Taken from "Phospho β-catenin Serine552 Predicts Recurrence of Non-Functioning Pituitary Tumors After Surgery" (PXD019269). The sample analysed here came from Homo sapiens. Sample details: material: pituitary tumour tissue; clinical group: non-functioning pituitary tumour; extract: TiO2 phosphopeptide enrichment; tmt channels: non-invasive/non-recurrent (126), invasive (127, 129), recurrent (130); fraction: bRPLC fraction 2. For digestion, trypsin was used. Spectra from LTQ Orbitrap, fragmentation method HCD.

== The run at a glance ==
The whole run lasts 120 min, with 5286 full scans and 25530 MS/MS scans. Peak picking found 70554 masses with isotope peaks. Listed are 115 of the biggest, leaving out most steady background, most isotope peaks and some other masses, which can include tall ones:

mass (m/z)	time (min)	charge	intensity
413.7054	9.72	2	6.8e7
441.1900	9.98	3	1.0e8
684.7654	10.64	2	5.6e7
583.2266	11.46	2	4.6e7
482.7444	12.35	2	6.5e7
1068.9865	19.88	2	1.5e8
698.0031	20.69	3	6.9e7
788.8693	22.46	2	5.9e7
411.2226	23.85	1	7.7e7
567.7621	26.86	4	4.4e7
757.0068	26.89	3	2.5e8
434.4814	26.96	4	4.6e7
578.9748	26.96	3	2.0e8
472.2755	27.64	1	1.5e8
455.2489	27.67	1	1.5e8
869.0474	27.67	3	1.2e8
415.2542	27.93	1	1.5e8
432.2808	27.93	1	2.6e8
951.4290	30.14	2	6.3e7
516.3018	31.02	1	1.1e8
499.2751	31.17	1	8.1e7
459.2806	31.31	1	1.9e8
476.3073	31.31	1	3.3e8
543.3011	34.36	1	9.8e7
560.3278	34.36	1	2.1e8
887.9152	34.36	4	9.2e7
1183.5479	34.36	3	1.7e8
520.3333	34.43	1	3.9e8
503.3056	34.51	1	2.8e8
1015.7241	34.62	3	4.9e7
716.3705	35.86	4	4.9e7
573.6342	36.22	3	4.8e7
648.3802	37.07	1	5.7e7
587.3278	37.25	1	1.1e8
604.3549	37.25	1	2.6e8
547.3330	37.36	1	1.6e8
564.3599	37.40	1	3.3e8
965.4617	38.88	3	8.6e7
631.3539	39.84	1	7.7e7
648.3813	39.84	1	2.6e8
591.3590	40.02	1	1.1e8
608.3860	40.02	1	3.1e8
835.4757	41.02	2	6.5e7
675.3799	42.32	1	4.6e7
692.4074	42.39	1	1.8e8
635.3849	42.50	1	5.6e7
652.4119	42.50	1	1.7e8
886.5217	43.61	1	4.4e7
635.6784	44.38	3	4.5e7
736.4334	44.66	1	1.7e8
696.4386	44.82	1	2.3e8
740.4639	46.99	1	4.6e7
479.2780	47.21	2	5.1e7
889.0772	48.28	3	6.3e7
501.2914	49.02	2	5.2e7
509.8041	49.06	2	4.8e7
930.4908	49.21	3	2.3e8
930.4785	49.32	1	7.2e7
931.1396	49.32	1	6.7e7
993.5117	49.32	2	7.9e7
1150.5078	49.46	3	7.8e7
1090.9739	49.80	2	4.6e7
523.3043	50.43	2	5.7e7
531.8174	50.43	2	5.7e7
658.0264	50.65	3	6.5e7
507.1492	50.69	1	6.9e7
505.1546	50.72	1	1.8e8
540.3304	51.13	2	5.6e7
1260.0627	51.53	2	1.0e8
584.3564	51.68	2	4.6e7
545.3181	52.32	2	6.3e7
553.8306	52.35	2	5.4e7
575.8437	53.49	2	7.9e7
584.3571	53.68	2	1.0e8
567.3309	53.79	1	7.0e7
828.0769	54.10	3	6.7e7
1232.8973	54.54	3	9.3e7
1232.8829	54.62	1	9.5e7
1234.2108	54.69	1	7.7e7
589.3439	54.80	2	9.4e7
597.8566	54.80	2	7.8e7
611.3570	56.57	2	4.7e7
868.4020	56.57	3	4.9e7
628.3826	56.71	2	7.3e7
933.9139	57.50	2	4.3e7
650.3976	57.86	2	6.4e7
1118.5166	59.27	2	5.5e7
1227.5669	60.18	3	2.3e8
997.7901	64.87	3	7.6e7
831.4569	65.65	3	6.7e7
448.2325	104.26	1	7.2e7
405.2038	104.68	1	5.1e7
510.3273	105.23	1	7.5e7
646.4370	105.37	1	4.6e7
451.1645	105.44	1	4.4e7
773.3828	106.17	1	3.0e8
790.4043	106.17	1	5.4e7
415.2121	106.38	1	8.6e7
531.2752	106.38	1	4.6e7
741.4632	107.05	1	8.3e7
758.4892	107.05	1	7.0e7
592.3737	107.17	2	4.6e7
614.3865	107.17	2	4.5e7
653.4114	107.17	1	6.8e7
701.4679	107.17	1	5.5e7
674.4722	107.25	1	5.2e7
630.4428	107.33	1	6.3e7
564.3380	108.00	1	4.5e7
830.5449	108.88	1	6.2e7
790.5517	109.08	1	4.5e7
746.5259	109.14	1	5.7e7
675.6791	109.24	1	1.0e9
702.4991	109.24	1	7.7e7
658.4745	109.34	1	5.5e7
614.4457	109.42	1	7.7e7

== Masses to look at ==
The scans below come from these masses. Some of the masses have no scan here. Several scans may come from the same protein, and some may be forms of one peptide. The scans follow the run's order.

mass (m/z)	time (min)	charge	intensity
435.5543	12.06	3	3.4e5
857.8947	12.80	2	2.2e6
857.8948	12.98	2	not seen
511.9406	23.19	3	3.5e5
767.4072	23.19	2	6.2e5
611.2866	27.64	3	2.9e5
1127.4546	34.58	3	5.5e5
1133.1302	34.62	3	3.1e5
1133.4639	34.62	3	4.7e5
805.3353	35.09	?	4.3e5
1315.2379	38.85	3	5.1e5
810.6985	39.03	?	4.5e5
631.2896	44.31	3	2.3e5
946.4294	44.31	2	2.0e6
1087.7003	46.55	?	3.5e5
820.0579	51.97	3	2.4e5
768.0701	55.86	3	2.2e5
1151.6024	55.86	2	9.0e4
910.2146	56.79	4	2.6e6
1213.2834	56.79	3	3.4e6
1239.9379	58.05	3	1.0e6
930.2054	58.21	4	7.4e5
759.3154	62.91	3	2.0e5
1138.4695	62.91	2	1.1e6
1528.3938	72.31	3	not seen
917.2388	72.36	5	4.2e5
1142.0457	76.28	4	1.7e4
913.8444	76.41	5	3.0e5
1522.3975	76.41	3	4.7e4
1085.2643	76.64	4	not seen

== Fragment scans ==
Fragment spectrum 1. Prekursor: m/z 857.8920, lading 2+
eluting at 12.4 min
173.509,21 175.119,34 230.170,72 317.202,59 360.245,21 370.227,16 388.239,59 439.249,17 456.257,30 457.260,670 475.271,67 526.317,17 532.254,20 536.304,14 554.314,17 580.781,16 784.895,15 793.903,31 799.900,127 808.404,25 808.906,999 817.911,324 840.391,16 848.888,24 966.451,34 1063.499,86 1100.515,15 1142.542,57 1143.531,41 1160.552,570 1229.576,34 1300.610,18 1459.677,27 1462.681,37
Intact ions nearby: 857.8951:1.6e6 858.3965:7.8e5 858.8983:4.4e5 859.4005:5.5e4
Candidate: (tmt)-SAS(ph)PPPATSSSSSSR (0.90)
From: Splicing factor, arginine/serine-rich 19 (SCAF1, Q9H7N4)
Identified fragments: 175.119: y1, 230.170: cleaved tag, 317.202: b1, 360.245: a2, 370.227: b2-H2O, 388.239: b2, 457.260: b3-H3PO4, 532.254: y11++, 554.314: b4-H3PO4, 580.781: y12++, 808.906: p-H3PO4++, 848.888: p-H2O++, 966.451: y10, 1063.499: y11, 1142.542: y12-H2O, 1143.531: y12-NH3, 1160.552: y12, 1229.576: y13-H3PO4, 1300.610: y14-H3PO4

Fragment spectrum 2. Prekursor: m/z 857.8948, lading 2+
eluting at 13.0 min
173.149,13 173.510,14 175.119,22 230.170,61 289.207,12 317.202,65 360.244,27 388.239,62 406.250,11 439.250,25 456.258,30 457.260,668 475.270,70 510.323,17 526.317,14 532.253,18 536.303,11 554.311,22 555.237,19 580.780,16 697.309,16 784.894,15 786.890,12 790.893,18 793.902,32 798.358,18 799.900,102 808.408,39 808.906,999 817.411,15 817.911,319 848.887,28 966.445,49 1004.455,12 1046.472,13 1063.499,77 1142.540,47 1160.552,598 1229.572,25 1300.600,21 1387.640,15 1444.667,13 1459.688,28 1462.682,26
The same precursor as scan 1. Shared peaks include that scan's b1, b2, y1, y10, y11, y11++, y12 and y12++.
Candidate: (tmt)-SAS(ph)PPPATSSSSSSR (0.99)
From: Splicing factor, arginine/serine-rich 19 (SCAF1, Q9H7N4)
Identified fragments: 175.119: y1, 230.170: cleaved tag, 289.207: a1, 317.202: b1, 360.244: a2, 388.239: b2, 457.260: b3-H3PO4, 532.253: y11++, 554.311: b4-H3PO4, 555.237: b3, 580.780: y12++, 697.309: y7, 798.358: y8, 808.906: p-H3PO4++, 848.887: p-H2O++, 966.445: y10, 1046.472: y11-NH3, 1063.499: y11, 1142.540: y12-H2O, 1160.552: y12, 1229.572: y13-H3PO4, 1300.600: y14-H3PO4

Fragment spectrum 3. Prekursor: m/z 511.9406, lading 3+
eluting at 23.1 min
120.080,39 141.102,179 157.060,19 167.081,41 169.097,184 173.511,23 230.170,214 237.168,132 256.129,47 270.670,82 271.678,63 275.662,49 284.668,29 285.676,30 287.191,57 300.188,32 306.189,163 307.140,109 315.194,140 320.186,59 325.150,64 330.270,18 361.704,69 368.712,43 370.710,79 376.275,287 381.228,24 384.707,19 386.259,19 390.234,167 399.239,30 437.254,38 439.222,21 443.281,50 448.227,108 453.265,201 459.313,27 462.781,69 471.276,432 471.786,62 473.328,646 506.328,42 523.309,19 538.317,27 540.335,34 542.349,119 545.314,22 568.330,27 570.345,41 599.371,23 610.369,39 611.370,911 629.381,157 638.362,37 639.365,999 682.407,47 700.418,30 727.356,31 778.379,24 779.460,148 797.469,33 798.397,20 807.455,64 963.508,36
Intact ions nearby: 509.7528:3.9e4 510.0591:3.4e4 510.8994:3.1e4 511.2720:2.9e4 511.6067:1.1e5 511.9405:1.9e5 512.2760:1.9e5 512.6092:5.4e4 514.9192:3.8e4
Candidate: (tmt)-GPSPAPASS(ph)PK(tmt) (0.99)
From: Splicing factor, arginine/serine-rich 19 (SCAF1, Q9H7N4)
Identified fragments: 141.102: int. PA-CO, 169.097: int. PA, 230.170: cleaved tag, 237.168: y2++, 256.129: int. SPA, 271.678: y3-H3PO4++, 287.191: b1, 315.194: y4-H3PO4++, 376.275: y1, 399.239: y6-H3PO4++, 439.222: y6-H2O++, 443.281: a3, 448.227: y6++, 453.265: b3-H2O, 471.276: b3, 473.328: y2, 540.335: a4, 542.349: y3-H3PO4, 568.330: b4, 611.370: a5, 629.381: y4-H3PO4, 639.365: b5, 700.418: y5-H3PO4, 727.356: y4, 779.460: a7, 797.469: y6-H3PO4, 798.397: y5, 807.455: b7, 963.508: b9-H3PO4

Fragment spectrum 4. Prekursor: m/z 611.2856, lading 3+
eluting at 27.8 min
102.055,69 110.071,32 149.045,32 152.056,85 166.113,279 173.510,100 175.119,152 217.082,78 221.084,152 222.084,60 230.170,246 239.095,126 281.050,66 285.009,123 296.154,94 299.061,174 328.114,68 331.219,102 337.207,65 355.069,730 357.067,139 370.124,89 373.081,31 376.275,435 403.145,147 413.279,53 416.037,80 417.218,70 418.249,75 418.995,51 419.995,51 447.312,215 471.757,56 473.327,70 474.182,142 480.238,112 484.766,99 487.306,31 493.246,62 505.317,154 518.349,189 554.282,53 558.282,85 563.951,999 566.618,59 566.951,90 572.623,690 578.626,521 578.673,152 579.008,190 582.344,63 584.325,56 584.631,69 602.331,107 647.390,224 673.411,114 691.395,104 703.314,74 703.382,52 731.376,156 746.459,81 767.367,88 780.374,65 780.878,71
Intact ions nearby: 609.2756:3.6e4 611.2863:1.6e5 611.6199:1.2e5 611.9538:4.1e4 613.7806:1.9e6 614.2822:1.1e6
Candidate: (tmt)-TSPSETS(ph)LEMERR (0.70); alternatively (tmt)-TSPSET(ph)SLEMERR (0.25)
From: Osmosensitive cation channel TMEM63C (TMEM63C, Q9P1W3)
Identified fragments under the best match: 102.055: imm(E), 166.113: y2++, 175.119: y1, 230.170: cleaved tag, 296.154: y4++, 331.219: b1, 417.218: y6++, 418.249: b2, 487.306: a3, 578.626: p-H3PO4+++, 584.325: b4-H2O, 602.331: b4, 703.314: y5-NH3, 703.382: a5, 731.376: b5, 780.374: b12-H3PO4++, 780.878: b12-H3PO4++ isotope

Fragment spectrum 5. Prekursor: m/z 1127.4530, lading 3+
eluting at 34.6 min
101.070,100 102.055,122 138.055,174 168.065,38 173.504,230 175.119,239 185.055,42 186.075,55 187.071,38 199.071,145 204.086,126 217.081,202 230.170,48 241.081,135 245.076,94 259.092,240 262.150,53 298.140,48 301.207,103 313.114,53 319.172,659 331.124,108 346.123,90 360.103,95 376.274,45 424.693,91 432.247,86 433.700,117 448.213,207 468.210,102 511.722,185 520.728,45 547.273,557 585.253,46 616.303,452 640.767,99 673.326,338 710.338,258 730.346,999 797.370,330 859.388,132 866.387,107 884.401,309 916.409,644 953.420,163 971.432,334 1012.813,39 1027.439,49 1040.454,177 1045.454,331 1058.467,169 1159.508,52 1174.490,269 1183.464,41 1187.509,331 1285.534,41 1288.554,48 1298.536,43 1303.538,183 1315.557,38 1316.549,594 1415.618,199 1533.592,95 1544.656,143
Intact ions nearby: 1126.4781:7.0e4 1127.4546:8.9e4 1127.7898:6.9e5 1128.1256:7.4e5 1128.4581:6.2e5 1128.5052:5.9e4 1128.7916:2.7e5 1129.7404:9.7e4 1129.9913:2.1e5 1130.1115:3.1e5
Candidate: (tmt)-AMDYSSSSEEVESSEDDEEEGEGGPAEGSR (0.99)
From: Misshapen-like kinase 1 (MINK1, Q8N4C8)
Identified fragments: 102.055: imm(E), 175.119: y1, 187.071: int. EG, 199.071: int. SE-H2O, 217.081: int. SE, 230.170: cleaved tag, 241.081: int. EE-H2O, 245.076: int. ED, 259.092: int. EE, 262.150: y2, 298.140: int. PAE, 301.207: b1, 319.172: y3, 346.123: int. SEE, 360.103: int. EDD, 432.247: b2, 448.213: y4, 547.273: b3, 616.303: y6, 673.326: y7, 710.338: b4, 730.346: y8, 797.370: b5, 859.388: y9, 866.387: b6-H2O, 884.401: b6, 916.409: y10, 953.420: b7-H2O, 971.432: b7, 1027.439: y11-H2O, 1040.454: b8-H2O, 1045.454: y11, 1058.467: b8, 1159.508: a9, 1174.490: y12, 1187.509: b9, 1285.534: y13-H2O, 1288.554: a10, 1298.536: b10-H2O, 1303.538: y13, 1316.549: b10, 1415.618: b11, 1533.592: y15, 1544.656: b12

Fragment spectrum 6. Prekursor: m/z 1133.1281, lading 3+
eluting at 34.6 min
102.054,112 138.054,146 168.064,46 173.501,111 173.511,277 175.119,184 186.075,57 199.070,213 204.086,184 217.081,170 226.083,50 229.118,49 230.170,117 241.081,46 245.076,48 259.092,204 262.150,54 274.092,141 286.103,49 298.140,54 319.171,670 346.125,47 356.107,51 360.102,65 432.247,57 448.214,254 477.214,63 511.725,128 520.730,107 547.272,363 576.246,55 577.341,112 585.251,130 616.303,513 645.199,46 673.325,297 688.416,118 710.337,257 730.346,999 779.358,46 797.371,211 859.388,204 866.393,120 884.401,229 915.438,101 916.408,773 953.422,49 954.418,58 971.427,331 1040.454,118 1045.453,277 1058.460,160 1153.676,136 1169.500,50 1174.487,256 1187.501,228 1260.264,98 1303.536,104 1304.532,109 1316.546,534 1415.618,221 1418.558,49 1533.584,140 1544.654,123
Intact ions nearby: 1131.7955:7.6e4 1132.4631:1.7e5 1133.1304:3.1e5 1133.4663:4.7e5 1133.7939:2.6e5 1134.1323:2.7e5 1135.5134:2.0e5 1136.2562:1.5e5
Candidate: (tmt)-AMDYSSSSEEVESSEDDEEEGEGGP(ox)AEGSR as its M+1 isotope (0.90)
From: Misshapen-like kinase 1 (MINK1, Q8N4C8)
Identified fragments: 102.054: imm(E), 175.119: y1, 230.170: cleaved tag, 262.150: y2, 319.171: y3, 346.125: int. SEE, 360.102: int. EDD, 432.247: b2, 448.214: y4, 547.272: b3, 710.337: b4, 779.358: b5-H2O, 797.371: b5, 866.393: b6-H2O, 884.401: b6, 953.422: b7-H2O, 954.418: b7-H2O isotope, 971.427: b7, 1040.454: b8-H2O, 1058.460: b8, 1169.500: b9-H2O, 1187.501: b9, 1316.546: b10, 1415.618: b11, 1544.654: b12

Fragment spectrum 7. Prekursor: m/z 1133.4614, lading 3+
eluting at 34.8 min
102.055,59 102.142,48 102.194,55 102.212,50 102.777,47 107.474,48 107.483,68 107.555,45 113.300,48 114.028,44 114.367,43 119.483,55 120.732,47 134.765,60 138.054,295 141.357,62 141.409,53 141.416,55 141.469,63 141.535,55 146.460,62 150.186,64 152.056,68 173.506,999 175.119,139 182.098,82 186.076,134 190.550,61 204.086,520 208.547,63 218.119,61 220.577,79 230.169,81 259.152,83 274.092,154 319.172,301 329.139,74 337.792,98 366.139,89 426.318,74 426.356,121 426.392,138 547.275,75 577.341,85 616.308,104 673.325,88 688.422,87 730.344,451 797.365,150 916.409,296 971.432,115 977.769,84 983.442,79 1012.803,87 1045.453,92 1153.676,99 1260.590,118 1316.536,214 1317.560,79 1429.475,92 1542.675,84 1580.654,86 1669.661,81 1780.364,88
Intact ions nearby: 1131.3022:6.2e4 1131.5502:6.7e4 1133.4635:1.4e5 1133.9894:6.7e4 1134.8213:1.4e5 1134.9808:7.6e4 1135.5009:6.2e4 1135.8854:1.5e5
Candidate: (tmt)-AM(ox)DYSSSSEEVESSEDDEEEGEGGPAEGSR as its M+2 isotope (0.60); alternatively something unlisted (0.40)
From: Misshapen-like kinase 1 (MINK1, Q8N4C8), if the peptide is right
Identified fragments: 102.055: imm(E), 175.119: y1, 230.169: cleaved tag, 319.172: y3, 616.308: y6, 673.325: y7, 730.344: y8, 916.409: y10, 1045.453: y11

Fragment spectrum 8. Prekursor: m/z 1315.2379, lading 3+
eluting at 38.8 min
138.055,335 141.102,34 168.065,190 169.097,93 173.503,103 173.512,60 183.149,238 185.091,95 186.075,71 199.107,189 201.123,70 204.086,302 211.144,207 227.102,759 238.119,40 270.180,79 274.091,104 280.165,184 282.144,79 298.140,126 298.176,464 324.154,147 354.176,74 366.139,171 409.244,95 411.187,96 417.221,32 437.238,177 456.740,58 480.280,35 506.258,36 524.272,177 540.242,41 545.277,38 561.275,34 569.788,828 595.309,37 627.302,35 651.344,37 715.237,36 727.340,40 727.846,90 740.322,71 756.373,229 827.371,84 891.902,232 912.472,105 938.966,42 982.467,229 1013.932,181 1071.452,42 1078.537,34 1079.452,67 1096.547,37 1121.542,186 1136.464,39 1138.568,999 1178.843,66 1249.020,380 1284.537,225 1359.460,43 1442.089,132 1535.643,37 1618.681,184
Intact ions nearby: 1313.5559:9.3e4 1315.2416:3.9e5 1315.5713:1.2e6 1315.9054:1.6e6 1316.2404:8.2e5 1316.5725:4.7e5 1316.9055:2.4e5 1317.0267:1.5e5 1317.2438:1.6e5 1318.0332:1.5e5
Candidate: (ac)-AAPEPLSPAGGAGEEAPEEDEDEAEAEDPERPNAGAGGGR (0.85); alternatively (ac)-AAPELPSPAGGAGEEAPEEDEDEAEAEDPERPNAGAGGGR (0.05)
From: MPN domain-containing protein (MPND, Q8N594)
Identified fragments under the best match: 141.102: int. AP-CO, 169.097: int. AP, 183.149: int. PL-CO, 185.091: b2, 199.107: int. PE-CO, 201.123: int. LS, 211.144: int. PL, 227.102: int. PE, 280.165: int. PLS-H2O, 282.144: b3, 298.140: int. APE, 298.176: int. PLS, 324.154: int. PEP, 354.176: int. PAGGA, 411.187: b4, 417.221: y5, 437.238: int. PEPL, 456.740: y10++, 524.272: int. PEPLS, 545.277: y7, 561.275: y12-NH3++, 569.788: y12++, 627.302: y13++, 715.237: int. PEEDED, 727.340: y15++, 756.373: y9, 891.902: y18++, 912.472: y10, 1013.932: y20++, 1071.452: y21++, 1121.542: y12-NH3, 1138.568: y12, 1249.020: y24++, 1284.537: y25++, 1442.089: y28++, 1618.681: y33++

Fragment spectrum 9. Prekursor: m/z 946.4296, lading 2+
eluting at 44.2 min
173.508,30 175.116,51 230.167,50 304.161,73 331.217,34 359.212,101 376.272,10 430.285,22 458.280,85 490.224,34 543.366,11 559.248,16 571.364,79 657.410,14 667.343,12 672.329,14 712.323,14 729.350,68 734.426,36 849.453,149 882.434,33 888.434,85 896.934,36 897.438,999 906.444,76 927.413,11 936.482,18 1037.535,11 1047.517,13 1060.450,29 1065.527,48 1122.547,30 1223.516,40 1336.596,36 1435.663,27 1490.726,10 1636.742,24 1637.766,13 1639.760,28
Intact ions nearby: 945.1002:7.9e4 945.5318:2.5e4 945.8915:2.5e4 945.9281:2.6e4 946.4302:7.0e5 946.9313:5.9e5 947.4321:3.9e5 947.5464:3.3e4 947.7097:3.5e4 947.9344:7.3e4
Candidate: (tmt)-EVLYDSEGLS(ph)GEER (0.99)
From: Splicing factor, arginine/serine-rich 19 (SCAF1, Q9H7N4)
Identified fragments: 175.116: y1, 230.167: cleaved tag, 304.161: y2, 331.217: a1, 359.212: b1, 430.285: a2, 458.280: b2, 490.224: y4, 543.366: a3, 559.248: y5-H3PO4, 571.364: b3, 672.329: y6-H3PO4, 729.350: y7-H3PO4, 734.426: b4, 849.453: b5, 897.438: p-H3PO4++, 936.482: b6, 1037.535: a7, 1047.517: b7-H2O, 1060.450: y10-H3PO4, 1065.527: b7, 1122.547: b8, 1223.516: y11-H3PO4, 1336.596: y12-H3PO4, 1435.663: y13-H3PO4, 1490.726: b12-H3PO4

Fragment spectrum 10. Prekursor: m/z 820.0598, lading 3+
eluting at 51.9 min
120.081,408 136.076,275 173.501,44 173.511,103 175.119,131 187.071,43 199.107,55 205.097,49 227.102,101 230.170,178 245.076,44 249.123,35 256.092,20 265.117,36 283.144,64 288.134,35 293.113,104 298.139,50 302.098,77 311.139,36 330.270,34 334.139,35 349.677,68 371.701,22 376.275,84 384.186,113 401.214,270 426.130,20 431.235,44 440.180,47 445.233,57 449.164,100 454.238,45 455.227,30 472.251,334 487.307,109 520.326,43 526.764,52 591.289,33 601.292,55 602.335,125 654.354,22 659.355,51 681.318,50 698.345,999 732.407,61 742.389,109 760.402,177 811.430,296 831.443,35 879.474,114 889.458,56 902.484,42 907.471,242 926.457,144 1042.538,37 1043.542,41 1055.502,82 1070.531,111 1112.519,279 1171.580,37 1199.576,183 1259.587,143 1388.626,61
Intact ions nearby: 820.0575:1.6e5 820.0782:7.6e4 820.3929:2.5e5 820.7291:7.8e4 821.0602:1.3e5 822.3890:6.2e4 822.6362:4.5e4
Candidate: K(tmt)EDGTFYEFGEDIPEAPER (0.98)
From: Asparagine--tRNA ligase, cytoplasmic (NARS1, O43776)
Identified fragments: 120.081: imm(F), 136.076: imm(Y), 175.119: y1, 187.071: int. GE, 199.107: int. PE-CO, 205.097: int. FG, 227.102: int. PE, 230.170: cleaved tag, 245.076: int. ED, 249.123: int. TF, 265.117: int. YE-CO, 283.144: int. FY-CO, 293.113: int. YE, 298.139: int. PEA, 302.098: int. EDG, 311.139: int. FY, 330.270: a1, 334.139: int. EFG, 349.677: y6++, 371.701: b5-H2O++, 384.186: y3-NH3, 401.214: y3, 440.180: int. FYE, 445.233: b6-H2O++, 449.164: int. FGED, 454.238: b6++, 455.227: y4-NH3, 472.251: y4, 487.307: b2, 526.764: b7-H2O++, 591.289: b8-H2O++, 601.292: y5, 602.335: b3, 659.355: b4, 681.318: y6-NH3, 698.345: y6, 732.407: a5, 742.389: b5-H2O, 760.402: b5, 811.430: y7, 879.474: a6, 889.458: b6-H2O, 907.471: b6, 926.457: y8, 1042.538: a7, 1043.542: a7 isotope, 1055.502: y9, 1070.531: b7, 1112.519: y10, 1171.580: a8, 1199.576: b8, 1259.587: y11, 1388.626: y12

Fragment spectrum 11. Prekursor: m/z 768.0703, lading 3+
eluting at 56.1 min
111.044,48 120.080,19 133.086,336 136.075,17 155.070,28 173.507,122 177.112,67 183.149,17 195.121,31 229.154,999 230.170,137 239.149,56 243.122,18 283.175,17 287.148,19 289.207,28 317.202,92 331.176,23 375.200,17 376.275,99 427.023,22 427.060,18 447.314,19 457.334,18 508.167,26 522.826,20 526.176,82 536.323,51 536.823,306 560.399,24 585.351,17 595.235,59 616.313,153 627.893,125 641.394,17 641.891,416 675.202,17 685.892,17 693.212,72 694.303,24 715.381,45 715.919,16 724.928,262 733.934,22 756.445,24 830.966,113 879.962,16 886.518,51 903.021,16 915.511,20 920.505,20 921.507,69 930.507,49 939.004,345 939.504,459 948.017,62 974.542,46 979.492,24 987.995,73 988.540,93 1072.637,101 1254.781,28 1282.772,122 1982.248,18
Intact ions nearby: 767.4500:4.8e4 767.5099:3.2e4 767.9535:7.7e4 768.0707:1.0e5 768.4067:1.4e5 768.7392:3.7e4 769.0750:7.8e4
Candidate: (tmt)-SPSDVK(tmt)PLPS(ph)PDTDVPL (0.99)
From: Glycophorin-A (GYPA, P02724)
Identified fragments: 229.154: y2, 230.170: cleaved tag, 289.207: a1, 317.202: b1, 457.334: int. VK(tmt), 536.823: b6++, 585.351: b7++, 616.313: b4, 641.891: b8++, 693.212: int. PS(ph)PDTD, 715.381: b5, 724.928: b10-H3PO4++, 756.445: int. PSDVK(tmt), 830.966: b12-H3PO4++, 879.962: b12++, 939.004: b14-H3PO4++, 939.504: b14-H3PO4++ isotope, 987.995: b14++, 988.540: b15-H3PO4++, 1072.637: b6, 1254.781: a8, 1282.772: b8

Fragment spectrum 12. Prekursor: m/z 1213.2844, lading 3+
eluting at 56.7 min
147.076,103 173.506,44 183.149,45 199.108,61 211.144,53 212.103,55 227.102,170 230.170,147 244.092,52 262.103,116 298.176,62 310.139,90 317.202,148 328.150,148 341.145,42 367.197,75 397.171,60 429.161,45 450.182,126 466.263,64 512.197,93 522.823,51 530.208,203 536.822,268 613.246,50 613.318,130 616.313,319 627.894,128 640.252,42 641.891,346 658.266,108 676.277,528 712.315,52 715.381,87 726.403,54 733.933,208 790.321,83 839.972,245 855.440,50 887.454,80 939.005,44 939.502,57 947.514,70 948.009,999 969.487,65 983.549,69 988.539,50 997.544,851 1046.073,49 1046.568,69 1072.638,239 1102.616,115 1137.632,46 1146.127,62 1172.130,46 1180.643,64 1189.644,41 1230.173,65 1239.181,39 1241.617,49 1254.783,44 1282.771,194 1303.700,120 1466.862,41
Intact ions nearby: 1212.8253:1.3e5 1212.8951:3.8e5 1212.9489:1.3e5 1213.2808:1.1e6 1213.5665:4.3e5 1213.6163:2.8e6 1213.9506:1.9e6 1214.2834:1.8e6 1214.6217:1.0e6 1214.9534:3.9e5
Compared with scan 11, this peptide measures about 1335.64 Da heavier. Recurring here: that scan's b1, b4, b5, b6, b6++, b8 and b8++.
Candidate: (tmt)-SPSDVK(tmt)PLPSPDTDVPLSSVEIENPETSDQ (0.99)
From: Glycophorin-A (GYPA, P02724)
Identified fragments: 147.076: y1, 183.149: int. PL-CO, 199.108: int. PE-CO, 211.144: int. PL, 212.103: int. NP, 227.102: int. PE, 230.170: cleaved tag, 244.092: y2-H2O, 262.103: y2, 298.176: int. LPS, 310.139: int. PET-H2O, 317.202: b1, 328.150: int. PET, 341.145: int. ENP, 397.171: int. PSPD, 429.161: int. PDTD, 450.182: y4, 530.208: int. PETSD, 536.822: b6++, 613.246: int. PSPDTD, 613.318: int. PLSSVE, 616.313: b4, 641.891: b8++, 658.266: y6-H2O, 676.277: y6, 715.381: b5, 733.933: b10++, 790.321: y7, 839.972: b12++, 939.005: b14-H2O++, 939.502: b14-NH3++, 948.009: b14++, 988.539: b15-H2O++, 997.544: b15++, 1046.073: b16++, 1046.568: b16++ isotope, 1072.638: b6, 1102.616: b17++, 1146.127: b18++, 1180.643: b19-H2O++, 1189.644: b19++, 1230.173: b20-H2O++, 1239.181: b20++, 1254.783: a8, 1282.771: b8, 1303.700: b21++, 1466.862: b10

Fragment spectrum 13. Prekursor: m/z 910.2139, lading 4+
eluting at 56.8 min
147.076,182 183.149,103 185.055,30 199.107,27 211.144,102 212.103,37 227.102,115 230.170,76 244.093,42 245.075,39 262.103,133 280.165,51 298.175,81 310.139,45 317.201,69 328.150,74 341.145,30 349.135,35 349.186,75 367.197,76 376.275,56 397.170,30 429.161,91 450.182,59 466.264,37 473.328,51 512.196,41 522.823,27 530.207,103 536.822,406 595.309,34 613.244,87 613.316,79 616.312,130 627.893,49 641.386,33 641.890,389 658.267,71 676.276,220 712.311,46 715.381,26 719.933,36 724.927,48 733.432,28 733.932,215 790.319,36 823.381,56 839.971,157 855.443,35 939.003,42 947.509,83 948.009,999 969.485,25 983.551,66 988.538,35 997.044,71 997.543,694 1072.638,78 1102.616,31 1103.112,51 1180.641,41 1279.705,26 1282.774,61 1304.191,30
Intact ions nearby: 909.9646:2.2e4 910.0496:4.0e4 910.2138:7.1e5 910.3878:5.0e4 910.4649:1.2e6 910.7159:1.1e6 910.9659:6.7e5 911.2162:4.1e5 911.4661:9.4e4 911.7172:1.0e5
The same neutral mass as scan 12, in a different charge state and at about the same time. The peaks in common include scan 12's b14++, b15++, b17++, y1, y2, y4, y6 and y7.
Candidate: (tmt)-SPSDVK(tmt)PLPSPDTDVPLSSVEIENPETSDQ (0.99)
From: Glycophorin-A (GYPA, P02724)
Identified fragments: 147.076: y1, 183.149: int. PL-CO, 199.107: int. PE-CO, 211.144: int. PL, 212.103: int. NP, 227.102: int. PE, 230.170: cleaved tag, 244.093: y2-H2O, 245.075: y2-NH3, 262.103: y2, 280.165: int. LPS-H2O, 298.175: int. LPS, 310.139: int. PET-H2O, 317.201: b1, 328.150: int. PET, 341.145: int. ENP, 349.135: y3, 397.170: int. PSPD, 429.161: int. PDTD, 450.182: y4, 530.207: int. PETSD, 536.822: b6++, 613.244: int. PSPDTD, 613.316: int. PLSSVE, 616.312: b4, 641.890: b8++, 658.267: y6-H2O, 676.276: y6, 715.381: b5, 724.927: b10-H2O++, 733.932: b10++, 790.319: y7, 839.971: b12++, 939.003: b14-H2O++, 948.009: b14++, 988.538: b15-H2O++, 997.543: b15++, 1072.638: b6, 1102.616: b17++, 1103.112: b17++ isotope, 1180.641: b19-H2O++, 1282.774: b8

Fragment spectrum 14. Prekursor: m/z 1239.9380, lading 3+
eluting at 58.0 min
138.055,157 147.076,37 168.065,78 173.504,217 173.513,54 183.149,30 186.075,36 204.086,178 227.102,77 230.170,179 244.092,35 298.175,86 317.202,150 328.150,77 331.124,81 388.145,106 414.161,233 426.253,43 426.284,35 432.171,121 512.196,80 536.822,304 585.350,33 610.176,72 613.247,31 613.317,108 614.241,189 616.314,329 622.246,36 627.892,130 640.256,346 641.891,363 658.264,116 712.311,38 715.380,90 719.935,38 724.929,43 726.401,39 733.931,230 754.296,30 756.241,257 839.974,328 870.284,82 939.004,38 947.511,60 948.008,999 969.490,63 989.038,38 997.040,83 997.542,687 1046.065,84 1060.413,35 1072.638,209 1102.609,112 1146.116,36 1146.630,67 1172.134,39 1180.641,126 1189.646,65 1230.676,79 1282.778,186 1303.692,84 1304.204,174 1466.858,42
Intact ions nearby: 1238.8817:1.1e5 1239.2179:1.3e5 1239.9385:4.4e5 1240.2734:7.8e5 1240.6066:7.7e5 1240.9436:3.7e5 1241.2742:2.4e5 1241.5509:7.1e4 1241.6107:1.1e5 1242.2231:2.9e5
Relative to scan 12, the neutral mass is about 79.96 Da heavier. Shared peaks include that scan's b14++, b15++, b16++, b17++, b18++, b19++, b21++ and y1. Moved by the same mass: scan 12's y6 to 756.241, y7 to 870.284.
Candidate: (tmt)-SPSDVK(tmt)PLPSPDTDVPLSSVEIENPETS(ph)DQ (0.90); alternatively (tmt)-SPSDVK(tmt)PLPSPDTDVPLSSVEIENPET(ph)SDQ (0.10)
From: Glycophorin-A (GYPA, P02724)
Identified fragments under the best match: 147.076: y1, 227.102: int. PE, 230.170: cleaved tag, 244.092: y2-H2O, 298.175: int. LPS, 317.202: b1, 328.150: int. PET, 331.124: y3-H3PO4, 432.171: y4-H3PO4, 536.822: b6++, 585.350: b7++, 610.176: int. PETS(ph)D, 613.247: int. PSPDTD, 613.317: int. PLSSVE, 616.314: b4, 641.891: b8++, 658.264: y6-H3PO4, 715.380: b5, 724.929: b10-H2O++, 733.931: b10++, 756.241: y6, 839.974: b12++, 870.284: y7, 939.004: b14-H2O++, 948.008: b14++, 989.038: b15-NH3++, 997.542: b15++, 1046.065: b16++, 1072.638: b6, 1102.609: b17++, 1146.116: b18++, 1180.641: b19-H2O++, 1189.646: b19++, 1230.676: b20-NH3++, 1282.778: b8, 1303.692: b21++, 1304.204: b21++ isotope, 1466.858: b10

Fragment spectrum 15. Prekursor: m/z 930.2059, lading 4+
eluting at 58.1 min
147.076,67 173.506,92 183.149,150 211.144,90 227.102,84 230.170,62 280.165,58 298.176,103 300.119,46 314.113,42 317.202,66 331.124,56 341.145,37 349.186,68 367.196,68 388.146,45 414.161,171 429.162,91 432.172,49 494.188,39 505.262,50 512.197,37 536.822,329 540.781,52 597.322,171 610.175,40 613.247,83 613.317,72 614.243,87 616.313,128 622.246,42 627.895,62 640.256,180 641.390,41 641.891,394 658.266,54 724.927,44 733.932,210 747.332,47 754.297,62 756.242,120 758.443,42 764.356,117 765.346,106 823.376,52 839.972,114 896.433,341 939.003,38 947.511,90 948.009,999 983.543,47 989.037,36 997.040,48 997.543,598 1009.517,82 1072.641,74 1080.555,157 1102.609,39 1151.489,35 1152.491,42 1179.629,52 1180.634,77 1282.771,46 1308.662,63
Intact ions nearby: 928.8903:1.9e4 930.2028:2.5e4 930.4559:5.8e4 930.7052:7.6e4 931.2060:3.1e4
Same neutral mass as scan 14, in a different charge state and at about the same time. Recurring here: that scan's b8++, b10++, b12++, b14++, b15++, b17++, y1 and y6.
Candidate: (tmt)-SPSDVK(tmt)PLPSPDTDVPLSSVEIENPETS(ph)DQ (0.80); alternatively (tmt)-SPSDVK(tmt)PLPSPDTDVPLSSVEIENPET(ph)SDQ (0.05)
From: Glycophorin-A (GYPA, P02724)
Identified fragments under the best match: 147.076: y1, 183.149: int. PL-CO, 211.144: int. PL, 227.102: int. PE, 230.170: cleaved tag, 280.165: int. LPS-H2O, 298.176: int. LPS, 300.119: int. PSD, 317.202: b1, 331.124: y3-H3PO4, 341.145: int. ENP, 429.162: int. PDTD, 432.172: y4-H3PO4, 536.822: b6++, 610.175: int. PETS(ph)D, 613.247: int. PSPDTD, 613.317: int. PLSSVE, 616.313: b4, 641.891: b8++, 658.266: y6-H3PO4, 724.927: b10-H2O++, 733.932: b10++, 756.242: y6, 839.972: b12++, 939.003: b14-H2O++, 948.009: b14++, 989.037: b15-NH3++, 997.543: b15++, 1072.641: b6, 1102.609: b17++, 1180.634: b19-H2O++, 1282.771: b8

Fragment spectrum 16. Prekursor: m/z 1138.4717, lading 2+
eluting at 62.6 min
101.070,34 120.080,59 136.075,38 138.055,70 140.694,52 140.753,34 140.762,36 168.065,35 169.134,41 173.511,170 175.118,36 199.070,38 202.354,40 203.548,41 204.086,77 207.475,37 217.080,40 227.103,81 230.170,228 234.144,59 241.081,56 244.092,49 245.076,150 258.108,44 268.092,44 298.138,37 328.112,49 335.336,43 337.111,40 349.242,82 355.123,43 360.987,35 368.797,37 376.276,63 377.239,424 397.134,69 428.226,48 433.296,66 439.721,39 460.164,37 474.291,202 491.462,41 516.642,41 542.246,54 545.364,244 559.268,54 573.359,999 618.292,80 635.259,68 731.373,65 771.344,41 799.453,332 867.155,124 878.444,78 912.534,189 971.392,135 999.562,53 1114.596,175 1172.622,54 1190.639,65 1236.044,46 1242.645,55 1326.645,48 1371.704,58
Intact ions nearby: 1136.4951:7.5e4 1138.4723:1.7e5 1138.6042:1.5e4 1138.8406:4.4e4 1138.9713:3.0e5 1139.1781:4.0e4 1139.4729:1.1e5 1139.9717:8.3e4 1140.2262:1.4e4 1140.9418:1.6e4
Candidate: (tmt)-FPVPELSDQEGDS(ph)SSEED (0.40); alternatively (tmt)-FPVPELSDQEGDSS(ph)SEED (0.30); alternatively (tmt)-FPVPELSDQEGDSSS(ph)EED (0.25)
From: Protein pelota homolog (PELO, Q9BRX2)
Identified fragments under the best match: 101.070: imm(Q), 120.080: imm(F), 199.070: int. SE-H2O, 217.080: int. SE, 227.103: int. PE, 230.170: cleaved tag, 244.092: int. DQ, 245.076: y2-H2O, 258.108: int. QE, 349.242: a1, 377.239: b1, 460.164: int. SDQE, 474.291: b2, 542.246: int. PELSD, 545.364: a3, 573.359: b3, 799.453: b5, 912.534: b6, 999.562: b7, 1114.596: b8, 1242.645: b9, 1371.704: b10

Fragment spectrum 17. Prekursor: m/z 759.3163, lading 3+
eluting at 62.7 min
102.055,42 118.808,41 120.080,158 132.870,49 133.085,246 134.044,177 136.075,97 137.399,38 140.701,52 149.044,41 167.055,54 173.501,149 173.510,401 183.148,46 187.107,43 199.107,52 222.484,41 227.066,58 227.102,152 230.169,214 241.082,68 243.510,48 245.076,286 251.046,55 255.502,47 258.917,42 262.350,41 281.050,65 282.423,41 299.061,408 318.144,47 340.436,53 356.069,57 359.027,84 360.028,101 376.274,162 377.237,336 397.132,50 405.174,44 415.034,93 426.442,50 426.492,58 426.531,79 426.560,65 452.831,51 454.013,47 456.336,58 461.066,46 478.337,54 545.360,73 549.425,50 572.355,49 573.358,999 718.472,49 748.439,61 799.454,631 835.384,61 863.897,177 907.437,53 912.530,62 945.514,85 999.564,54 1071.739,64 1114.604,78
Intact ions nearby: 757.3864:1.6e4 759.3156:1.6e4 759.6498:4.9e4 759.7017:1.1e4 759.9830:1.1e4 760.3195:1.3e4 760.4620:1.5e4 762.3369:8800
Candidate: (tmt)-FPVPELSDQEGDSSS(ph)EED (0.30); alternatively (tmt)-FPVPELSDQEGDSS(ph)SEED (0.30); alternatively (tmt)-FPVPELSDQEGDS(ph)SSEED (0.30)
From: Protein pelota homolog (PELO, Q9BRX2)
Identified fragments under the best match: 102.055: imm(E), 120.080: imm(F), 134.044: y1, 230.169: cleaved tag, 245.076: y2-H2O, 377.237: b1, 545.360: a3, 573.358: b3, 799.454: b5, 912.530: b6, 999.564: b7, 1114.604: b8

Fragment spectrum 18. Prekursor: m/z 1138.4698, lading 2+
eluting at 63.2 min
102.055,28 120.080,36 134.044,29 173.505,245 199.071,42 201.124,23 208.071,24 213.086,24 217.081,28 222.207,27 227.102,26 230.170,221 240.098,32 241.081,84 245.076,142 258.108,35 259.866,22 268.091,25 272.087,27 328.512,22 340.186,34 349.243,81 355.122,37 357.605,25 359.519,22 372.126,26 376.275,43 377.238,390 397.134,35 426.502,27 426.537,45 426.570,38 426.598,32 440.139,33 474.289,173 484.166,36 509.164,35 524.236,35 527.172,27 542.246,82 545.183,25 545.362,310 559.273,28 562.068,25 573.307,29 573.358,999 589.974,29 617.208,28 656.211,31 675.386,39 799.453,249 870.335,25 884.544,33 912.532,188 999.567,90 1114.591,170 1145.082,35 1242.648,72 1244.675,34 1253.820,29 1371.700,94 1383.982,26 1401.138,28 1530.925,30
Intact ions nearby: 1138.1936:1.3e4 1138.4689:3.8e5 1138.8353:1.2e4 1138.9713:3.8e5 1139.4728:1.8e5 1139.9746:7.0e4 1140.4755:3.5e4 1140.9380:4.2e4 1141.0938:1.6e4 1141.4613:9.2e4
Candidate: (tmt)-FPVPELSDQEGDS(ph)SSEED (0.40); alternatively (tmt)-FPVPELSDQEGDSS(ph)SEED (0.35); alternatively (tmt)-FPVPELSDQEGDSSS(ph)EED (0.25)
From: Protein pelota homolog (PELO, Q9BRX2)
Identified fragments under the best match: 102.055: imm(E), 120.080: imm(F), 134.044: y1, 199.071: int. SE-H2O, 201.124: int. LS, 217.081: int. SE, 227.102: int. PE, 230.170: cleaved tag, 240.098: int. QE-H2O, 245.076: y2-H2O, 258.108: int. QE, 340.186: int. PEL, 349.243: a1, 377.238: b1, 474.289: b2, 542.246: int. PELSD, 545.362: a3, 573.358: b3, 799.453: b5, 884.544: a6, 912.532: b6, 999.567: b7, 1114.591: b8, 1242.648: b9, 1371.700: b10

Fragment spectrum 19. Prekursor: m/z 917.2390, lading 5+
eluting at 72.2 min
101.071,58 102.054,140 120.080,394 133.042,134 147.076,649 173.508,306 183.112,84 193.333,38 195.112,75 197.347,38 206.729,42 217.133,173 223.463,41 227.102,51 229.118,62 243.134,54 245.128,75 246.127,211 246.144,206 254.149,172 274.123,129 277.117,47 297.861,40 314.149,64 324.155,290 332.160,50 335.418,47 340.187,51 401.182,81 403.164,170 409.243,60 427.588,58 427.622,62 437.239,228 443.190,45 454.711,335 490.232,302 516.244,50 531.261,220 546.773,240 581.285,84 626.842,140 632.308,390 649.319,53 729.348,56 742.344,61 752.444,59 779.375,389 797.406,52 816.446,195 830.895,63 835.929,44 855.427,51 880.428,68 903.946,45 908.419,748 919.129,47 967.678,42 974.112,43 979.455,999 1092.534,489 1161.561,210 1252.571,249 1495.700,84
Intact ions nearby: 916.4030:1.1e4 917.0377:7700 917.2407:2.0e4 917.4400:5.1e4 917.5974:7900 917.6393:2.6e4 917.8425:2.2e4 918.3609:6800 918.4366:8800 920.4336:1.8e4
Candidate: (tmt)-ADDTFEALC(cam)IEPFSSPPELPDVM(ox)K(tmt)PQDSGSSANEQAVQ as its M+1 isotope (0.40); alternatively (tmt)-ADDTFEALC(cam)IEPFSSP(ox)PELPDVMK(tmt)PQDSGSSANEQAVQ as its M+1 isotope (0.10); alternatively (tmt)-ADDTFEALC(cam)IEPFSSPP(ox)ELPDVMK(tmt)PQDSGSSANEQAVQ as its M+1 isotope (0.10); alternatively (tmt)-ADDTFEALC(cam)IEPFSSPPELPDVMK(tmt)P(ox)QDSGSSANEQAVQ as its M+1 isotope (0.10); alternatively something unlisted (0.30)
From: Elongin-B (ELOB, Q15370), if the peptide is right
Identified fragments under the best match: 101.071: imm(Q), 102.054: imm(E), 120.080: imm(F), 133.042: imm(C(cam)), 147.076: y1, 195.112: int. PP, 217.133: int. PF-CO, 227.102: int. EP, 229.118: y2-NH3, 243.134: int. IE, 245.128: int. PF, 246.127: int. LC(cam)-CO, 246.144: y2, 274.123: int. LC(cam), 277.117: int. FE, 314.149: int. PFS-H2O, 324.155: int. PPE, 332.160: int. PFS, 340.187: int. IEP, 403.164: int. C(cam)IE, 437.239: int. PPEL, 443.190: int. ANEQ, 516.244: int. LC(cam)IE, 531.261: b3, 632.308: b4, 649.319: int. PPELPD, 779.375: b5, 816.446: int. PDVM(ox)K(tmt), 880.428: a6, 908.419: b6, 979.455: b7, 1092.534: b8, 1252.571: b9, 1495.700: y26++

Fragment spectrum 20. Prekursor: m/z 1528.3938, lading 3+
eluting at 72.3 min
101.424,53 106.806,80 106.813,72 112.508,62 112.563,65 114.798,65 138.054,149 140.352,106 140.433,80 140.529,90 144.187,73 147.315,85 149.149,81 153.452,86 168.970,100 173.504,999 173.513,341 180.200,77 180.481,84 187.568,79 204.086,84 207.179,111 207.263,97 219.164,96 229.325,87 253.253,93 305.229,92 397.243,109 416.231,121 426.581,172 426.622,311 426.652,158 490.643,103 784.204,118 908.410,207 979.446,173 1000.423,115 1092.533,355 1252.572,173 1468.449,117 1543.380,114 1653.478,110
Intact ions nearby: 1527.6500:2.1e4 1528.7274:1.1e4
Candidate: (tmt)-ADDTFEALC(cam)IEPFSSPPELPDVM(ox)K(tmt)PQDSGSSANEQAVQ as its M+2 isotope (0.25); alternatively (tmt)-ADDTFEALC(cam)IEPFSSP(ox)PELPDVMK(tmt)PQDSGSSANEQAVQ as its M+2 isotope (0.05); alternatively (tmt)-ADDTFEALC(cam)IEPFSSPP(ox)ELPDVMK(tmt)PQDSGSSANEQAVQ as its M+2 isotope (0.05); alternatively (tmt)-ADDTFEALC(cam)IEP(ox)FSSPPELPDVMK(tmt)PQDSGSSANEQAVQ as its M+2 isotope (0.05); alternatively something unlisted (0.60)
From: Elongin-B (ELOB, Q15370), if the peptide is right
Identified fragments under the best match: 416.231: b2, 908.410: b6, 979.446: b7, 1092.533: b8, 1252.572: b9

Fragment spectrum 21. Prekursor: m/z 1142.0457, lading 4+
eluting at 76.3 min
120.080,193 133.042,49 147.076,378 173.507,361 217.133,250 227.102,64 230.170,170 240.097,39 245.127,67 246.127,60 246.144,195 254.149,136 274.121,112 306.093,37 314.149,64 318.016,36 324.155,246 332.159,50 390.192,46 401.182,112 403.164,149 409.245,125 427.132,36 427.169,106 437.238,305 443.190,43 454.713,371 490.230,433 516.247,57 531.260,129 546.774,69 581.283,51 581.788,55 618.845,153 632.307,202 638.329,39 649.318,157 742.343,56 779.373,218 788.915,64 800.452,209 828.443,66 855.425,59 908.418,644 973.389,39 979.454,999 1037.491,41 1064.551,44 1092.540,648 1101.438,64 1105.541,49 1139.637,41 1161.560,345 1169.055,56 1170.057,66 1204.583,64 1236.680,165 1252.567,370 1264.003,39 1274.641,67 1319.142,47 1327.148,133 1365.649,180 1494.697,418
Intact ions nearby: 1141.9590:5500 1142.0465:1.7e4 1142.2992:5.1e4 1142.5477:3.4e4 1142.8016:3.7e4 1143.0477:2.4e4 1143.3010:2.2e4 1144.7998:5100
Candidate: (tmt)-ADDTFEALC(cam)IEPFSSPPELPDVMK(tmt)PQDSGSSANEQAVQ (0.90)
From: Elongin-B (ELOB, Q15370)
Identified fragments: 120.080: imm(F), 133.042: imm(C(cam)), 147.076: y1, 217.133: int. PF-CO, 227.102: int. EP, 230.170: cleaved tag, 245.127: int. PF, 246.127: int. LC(cam)-CO, 246.144: y2, 274.121: int. LC(cam), 314.149: int. PFS-H2O, 324.155: int. PPE, 332.159: int. PFS, 403.164: int. C(cam)IE, 437.238: int. PPEL, 443.190: int. ANEQ, 516.247: int. LC(cam)IE, 531.260: b3, 632.307: b4, 649.318: int. PPELPD, 779.373: b5, 800.452: int. PDVMK(tmt), 908.418: b6, 979.454: b7, 1092.540: b8, 1252.567: b9, 1327.148: y23++, 1365.649: b10, 1494.697: b11

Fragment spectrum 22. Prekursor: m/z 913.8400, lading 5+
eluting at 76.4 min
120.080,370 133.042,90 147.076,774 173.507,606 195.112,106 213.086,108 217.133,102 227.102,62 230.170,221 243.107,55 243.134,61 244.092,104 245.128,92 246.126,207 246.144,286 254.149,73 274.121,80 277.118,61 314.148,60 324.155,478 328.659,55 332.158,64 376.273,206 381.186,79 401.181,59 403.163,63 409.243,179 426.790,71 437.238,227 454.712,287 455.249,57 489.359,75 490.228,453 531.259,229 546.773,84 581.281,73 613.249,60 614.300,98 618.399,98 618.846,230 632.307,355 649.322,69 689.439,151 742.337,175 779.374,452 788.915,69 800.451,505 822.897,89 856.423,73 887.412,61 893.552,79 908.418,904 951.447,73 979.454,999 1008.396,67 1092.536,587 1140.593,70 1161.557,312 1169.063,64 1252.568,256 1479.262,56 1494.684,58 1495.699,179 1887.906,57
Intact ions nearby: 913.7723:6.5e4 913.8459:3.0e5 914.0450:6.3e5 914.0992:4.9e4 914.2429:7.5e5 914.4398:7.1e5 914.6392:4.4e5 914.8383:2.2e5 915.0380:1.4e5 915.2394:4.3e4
Same neutral mass as scan 21, in a different charge state and at about the same time. The peaks in common include scan 21's b5, b6, b7, b8, b9, b11, y1 and y2.
Candidate: (tmt)-ADDTFEALC(cam)IEPFSSPPELPDVMK(tmt)PQDSGSSANEQAVQ (0.90)
From: Elongin-B (ELOB, Q15370)
Identified fragments: 120.080: imm(F), 133.042: imm(C(cam)), 147.076: y1, 195.112: int. PP, 213.086: int. PD, 217.133: int. PF-CO, 227.102: int. EP, 230.170: cleaved tag, 243.134: int. IE, 244.092: int. QD, 245.128: int. PF, 246.126: int. LC(cam)-CO, 246.144: y2, 274.121: int. LC(cam), 277.118: int. FE, 314.148: int. PFS-H2O, 324.155: int. PPE, 332.158: int. PFS, 403.163: int. C(cam)IE, 437.238: int. PPEL, 531.259: b3, 614.300: b4-H2O, 632.307: b4, 742.337: y7-NH3, 779.374: b5, 800.451: int. PDVMK(tmt), 908.418: b6, 979.454: b7, 1092.536: b8, 1252.568: b9, 1494.684: b11, 1887.906: y16-H2O

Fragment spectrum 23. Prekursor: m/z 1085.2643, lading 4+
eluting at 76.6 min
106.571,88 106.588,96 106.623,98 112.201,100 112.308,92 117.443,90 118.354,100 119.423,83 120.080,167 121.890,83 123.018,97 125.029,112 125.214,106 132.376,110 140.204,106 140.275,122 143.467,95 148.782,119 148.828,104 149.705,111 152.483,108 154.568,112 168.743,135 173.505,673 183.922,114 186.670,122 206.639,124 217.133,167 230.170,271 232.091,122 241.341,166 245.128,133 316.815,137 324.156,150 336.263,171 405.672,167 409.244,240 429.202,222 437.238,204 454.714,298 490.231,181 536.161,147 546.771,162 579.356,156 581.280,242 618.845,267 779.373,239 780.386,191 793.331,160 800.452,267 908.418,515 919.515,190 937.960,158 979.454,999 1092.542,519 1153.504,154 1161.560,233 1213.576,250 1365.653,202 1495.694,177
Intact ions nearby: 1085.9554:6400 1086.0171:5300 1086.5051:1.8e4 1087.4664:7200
Against scan 21, the neutral mass is about 227.13 Da lighter. Shared peaks include scan 21's b5, b6, b7, b8 and b10. Moved by the same mass, divided by the ion's charge: that scan's y23++ to 1213.576 (y21++ here).
Candidate: (tmt)-ADDTFEALC(cam)IEPFSSPPELPDVMK(tmt)PQDSGSSANEQA (0.60); alternatively something unlisted (0.40)
From: Elongin-B (ELOB, Q15370), if the peptide is right
Identified fragments: 120.080: imm(F), 230.170: cleaved tag, 232.091: int. SGS, 324.156: int. PPE, 437.238: int. PPEL, 779.373: b5, 800.452: int. PDVMK(tmt), 908.418: b6, 979.454: b7, 1092.542: b8, 1213.576: y21++, 1365.653: b10

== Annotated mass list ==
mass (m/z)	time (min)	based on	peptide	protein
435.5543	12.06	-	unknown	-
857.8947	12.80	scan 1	(tmt)-SAS(ph)PPPATSSSSSSR	SCAF1
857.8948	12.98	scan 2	(tmt)-SAS(ph)PPPATSSSSSSR	SCAF1
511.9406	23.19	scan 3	(tmt)-GPSPAPASS(ph)PK(tmt)	SCAF1
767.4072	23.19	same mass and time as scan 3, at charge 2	(tmt)-GPSPAPASS(ph)PK(tmt)	SCAF1
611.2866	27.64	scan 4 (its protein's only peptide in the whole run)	(tmt)-TSPSETS(ph)LEMERR (site uncertain)	TMEM63C (rests on one peptide)
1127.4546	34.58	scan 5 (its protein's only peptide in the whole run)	(tmt)-AMDYSSSSEEVESSEDDEEEGEGGPAEGSR	MINK1 (rests on one peptide)
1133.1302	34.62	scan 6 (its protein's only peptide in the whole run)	(tmt)-AMDYSSSSEEVESSEDDEEEGEGGP(ox)AEGSR as its M+1 isotope	MINK1 (rests on one peptide)
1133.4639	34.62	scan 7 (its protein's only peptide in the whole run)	(tmt)-AM(ox)DYSSSSEEVESSEDDEEEGEGGPAEGSR as its M+2 isotope (uncertain)	MINK1, if the peptide is right (rests on one peptide)
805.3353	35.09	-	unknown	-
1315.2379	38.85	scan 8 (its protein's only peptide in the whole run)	(ac)-AAPEPLSPAGGAGEEAPEEDEDEAEAEDPERPNAGAGGGR	MPND (rests on one peptide)
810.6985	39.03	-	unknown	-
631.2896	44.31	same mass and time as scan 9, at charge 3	(tmt)-EVLYDSEGLS(ph)GEER	SCAF1
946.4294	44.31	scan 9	(tmt)-EVLYDSEGLS(ph)GEER	SCAF1
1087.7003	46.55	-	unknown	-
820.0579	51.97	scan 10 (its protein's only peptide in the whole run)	K(tmt)EDGTFYEFGEDIPEAPER	NARS1 (rests on one peptide)
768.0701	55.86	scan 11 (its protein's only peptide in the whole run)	(tmt)-SPSDVK(tmt)PLPS(ph)PDTDVPL	GYPA (rests on one peptide)
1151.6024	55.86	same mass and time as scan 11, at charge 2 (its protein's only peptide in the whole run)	(tmt)-SPSDVK(tmt)PLPS(ph)PDTDVPL	GYPA (rests on one peptide)
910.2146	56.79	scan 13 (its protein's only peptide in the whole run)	(tmt)-SPSDVK(tmt)PLPSPDTDVPLSSVEIENPETSDQ	GYPA (rests on one peptide)
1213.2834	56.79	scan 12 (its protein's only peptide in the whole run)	(tmt)-SPSDVK(tmt)PLPSPDTDVPLSSVEIENPETSDQ	GYPA (rests on one peptide)
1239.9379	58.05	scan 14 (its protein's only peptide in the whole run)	(tmt)-SPSDVK(tmt)PLPSPDTDVPLSSVEIENPETS(ph)DQ (site uncertain)	GYPA (rests on one peptide)
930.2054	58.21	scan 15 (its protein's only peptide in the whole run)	(tmt)-SPSDVK(tmt)PLPSPDTDVPLSSVEIENPETS(ph)DQ (site uncertain)	GYPA (rests on one peptide)
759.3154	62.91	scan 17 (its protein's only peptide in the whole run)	(tmt)-FPVPELSDQEGDSSS(ph)EED (site uncertain)	PELO (rests on one peptide)
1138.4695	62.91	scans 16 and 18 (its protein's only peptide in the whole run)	(tmt)-FPVPELSDQEGDS(ph)SSEED (site uncertain)	PELO (rests on one peptide)
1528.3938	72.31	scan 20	(tmt)-ADDTFEALC(cam)IEPFSSPPELPDVM(ox)K(tmt)PQDSGSSANEQAVQ as its M+2 isotope (only a guess)	ELOB, if the peptide is right
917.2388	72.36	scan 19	(tmt)-ADDTFEALC(cam)IEPFSSPPELPDVM(ox)K(tmt)PQDSGSSANEQAVQ as its M+1 isotope (only a guess)	ELOB, if the peptide is right
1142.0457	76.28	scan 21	(tmt)-ADDTFEALC(cam)IEPFSSPPELPDVMK(tmt)PQDSGSSANEQAVQ	ELOB
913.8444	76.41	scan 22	(tmt)-ADDTFEALC(cam)IEPFSSPPELPDVMK(tmt)PQDSGSSANEQAVQ	ELOB
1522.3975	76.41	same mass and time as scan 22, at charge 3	(tmt)-ADDTFEALC(cam)IEPFSSPPELPDVMK(tmt)PQDSGSSANEQAVQ	ELOB
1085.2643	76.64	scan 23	(tmt)-ADDTFEALC(cam)IEPFSSPPELPDVMK(tmt)PQDSGSSANEQA (uncertain)	ELOB, if the peptide is right

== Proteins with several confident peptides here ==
- Scans 1, 2, 3 and 9: 3 peptides of Splicing factor, arginine/serine-rich 19 (SCAF1, Q9H7N4). These scans cover residues 612-626, 717-727 and 729-742 of its 1312 residues.
- Scans 11, 12, 13, 14 and 15: 2 peptides of Glycophorin-A (GYPA, P02724). These scans cover residues 121-150 of its 150 residues.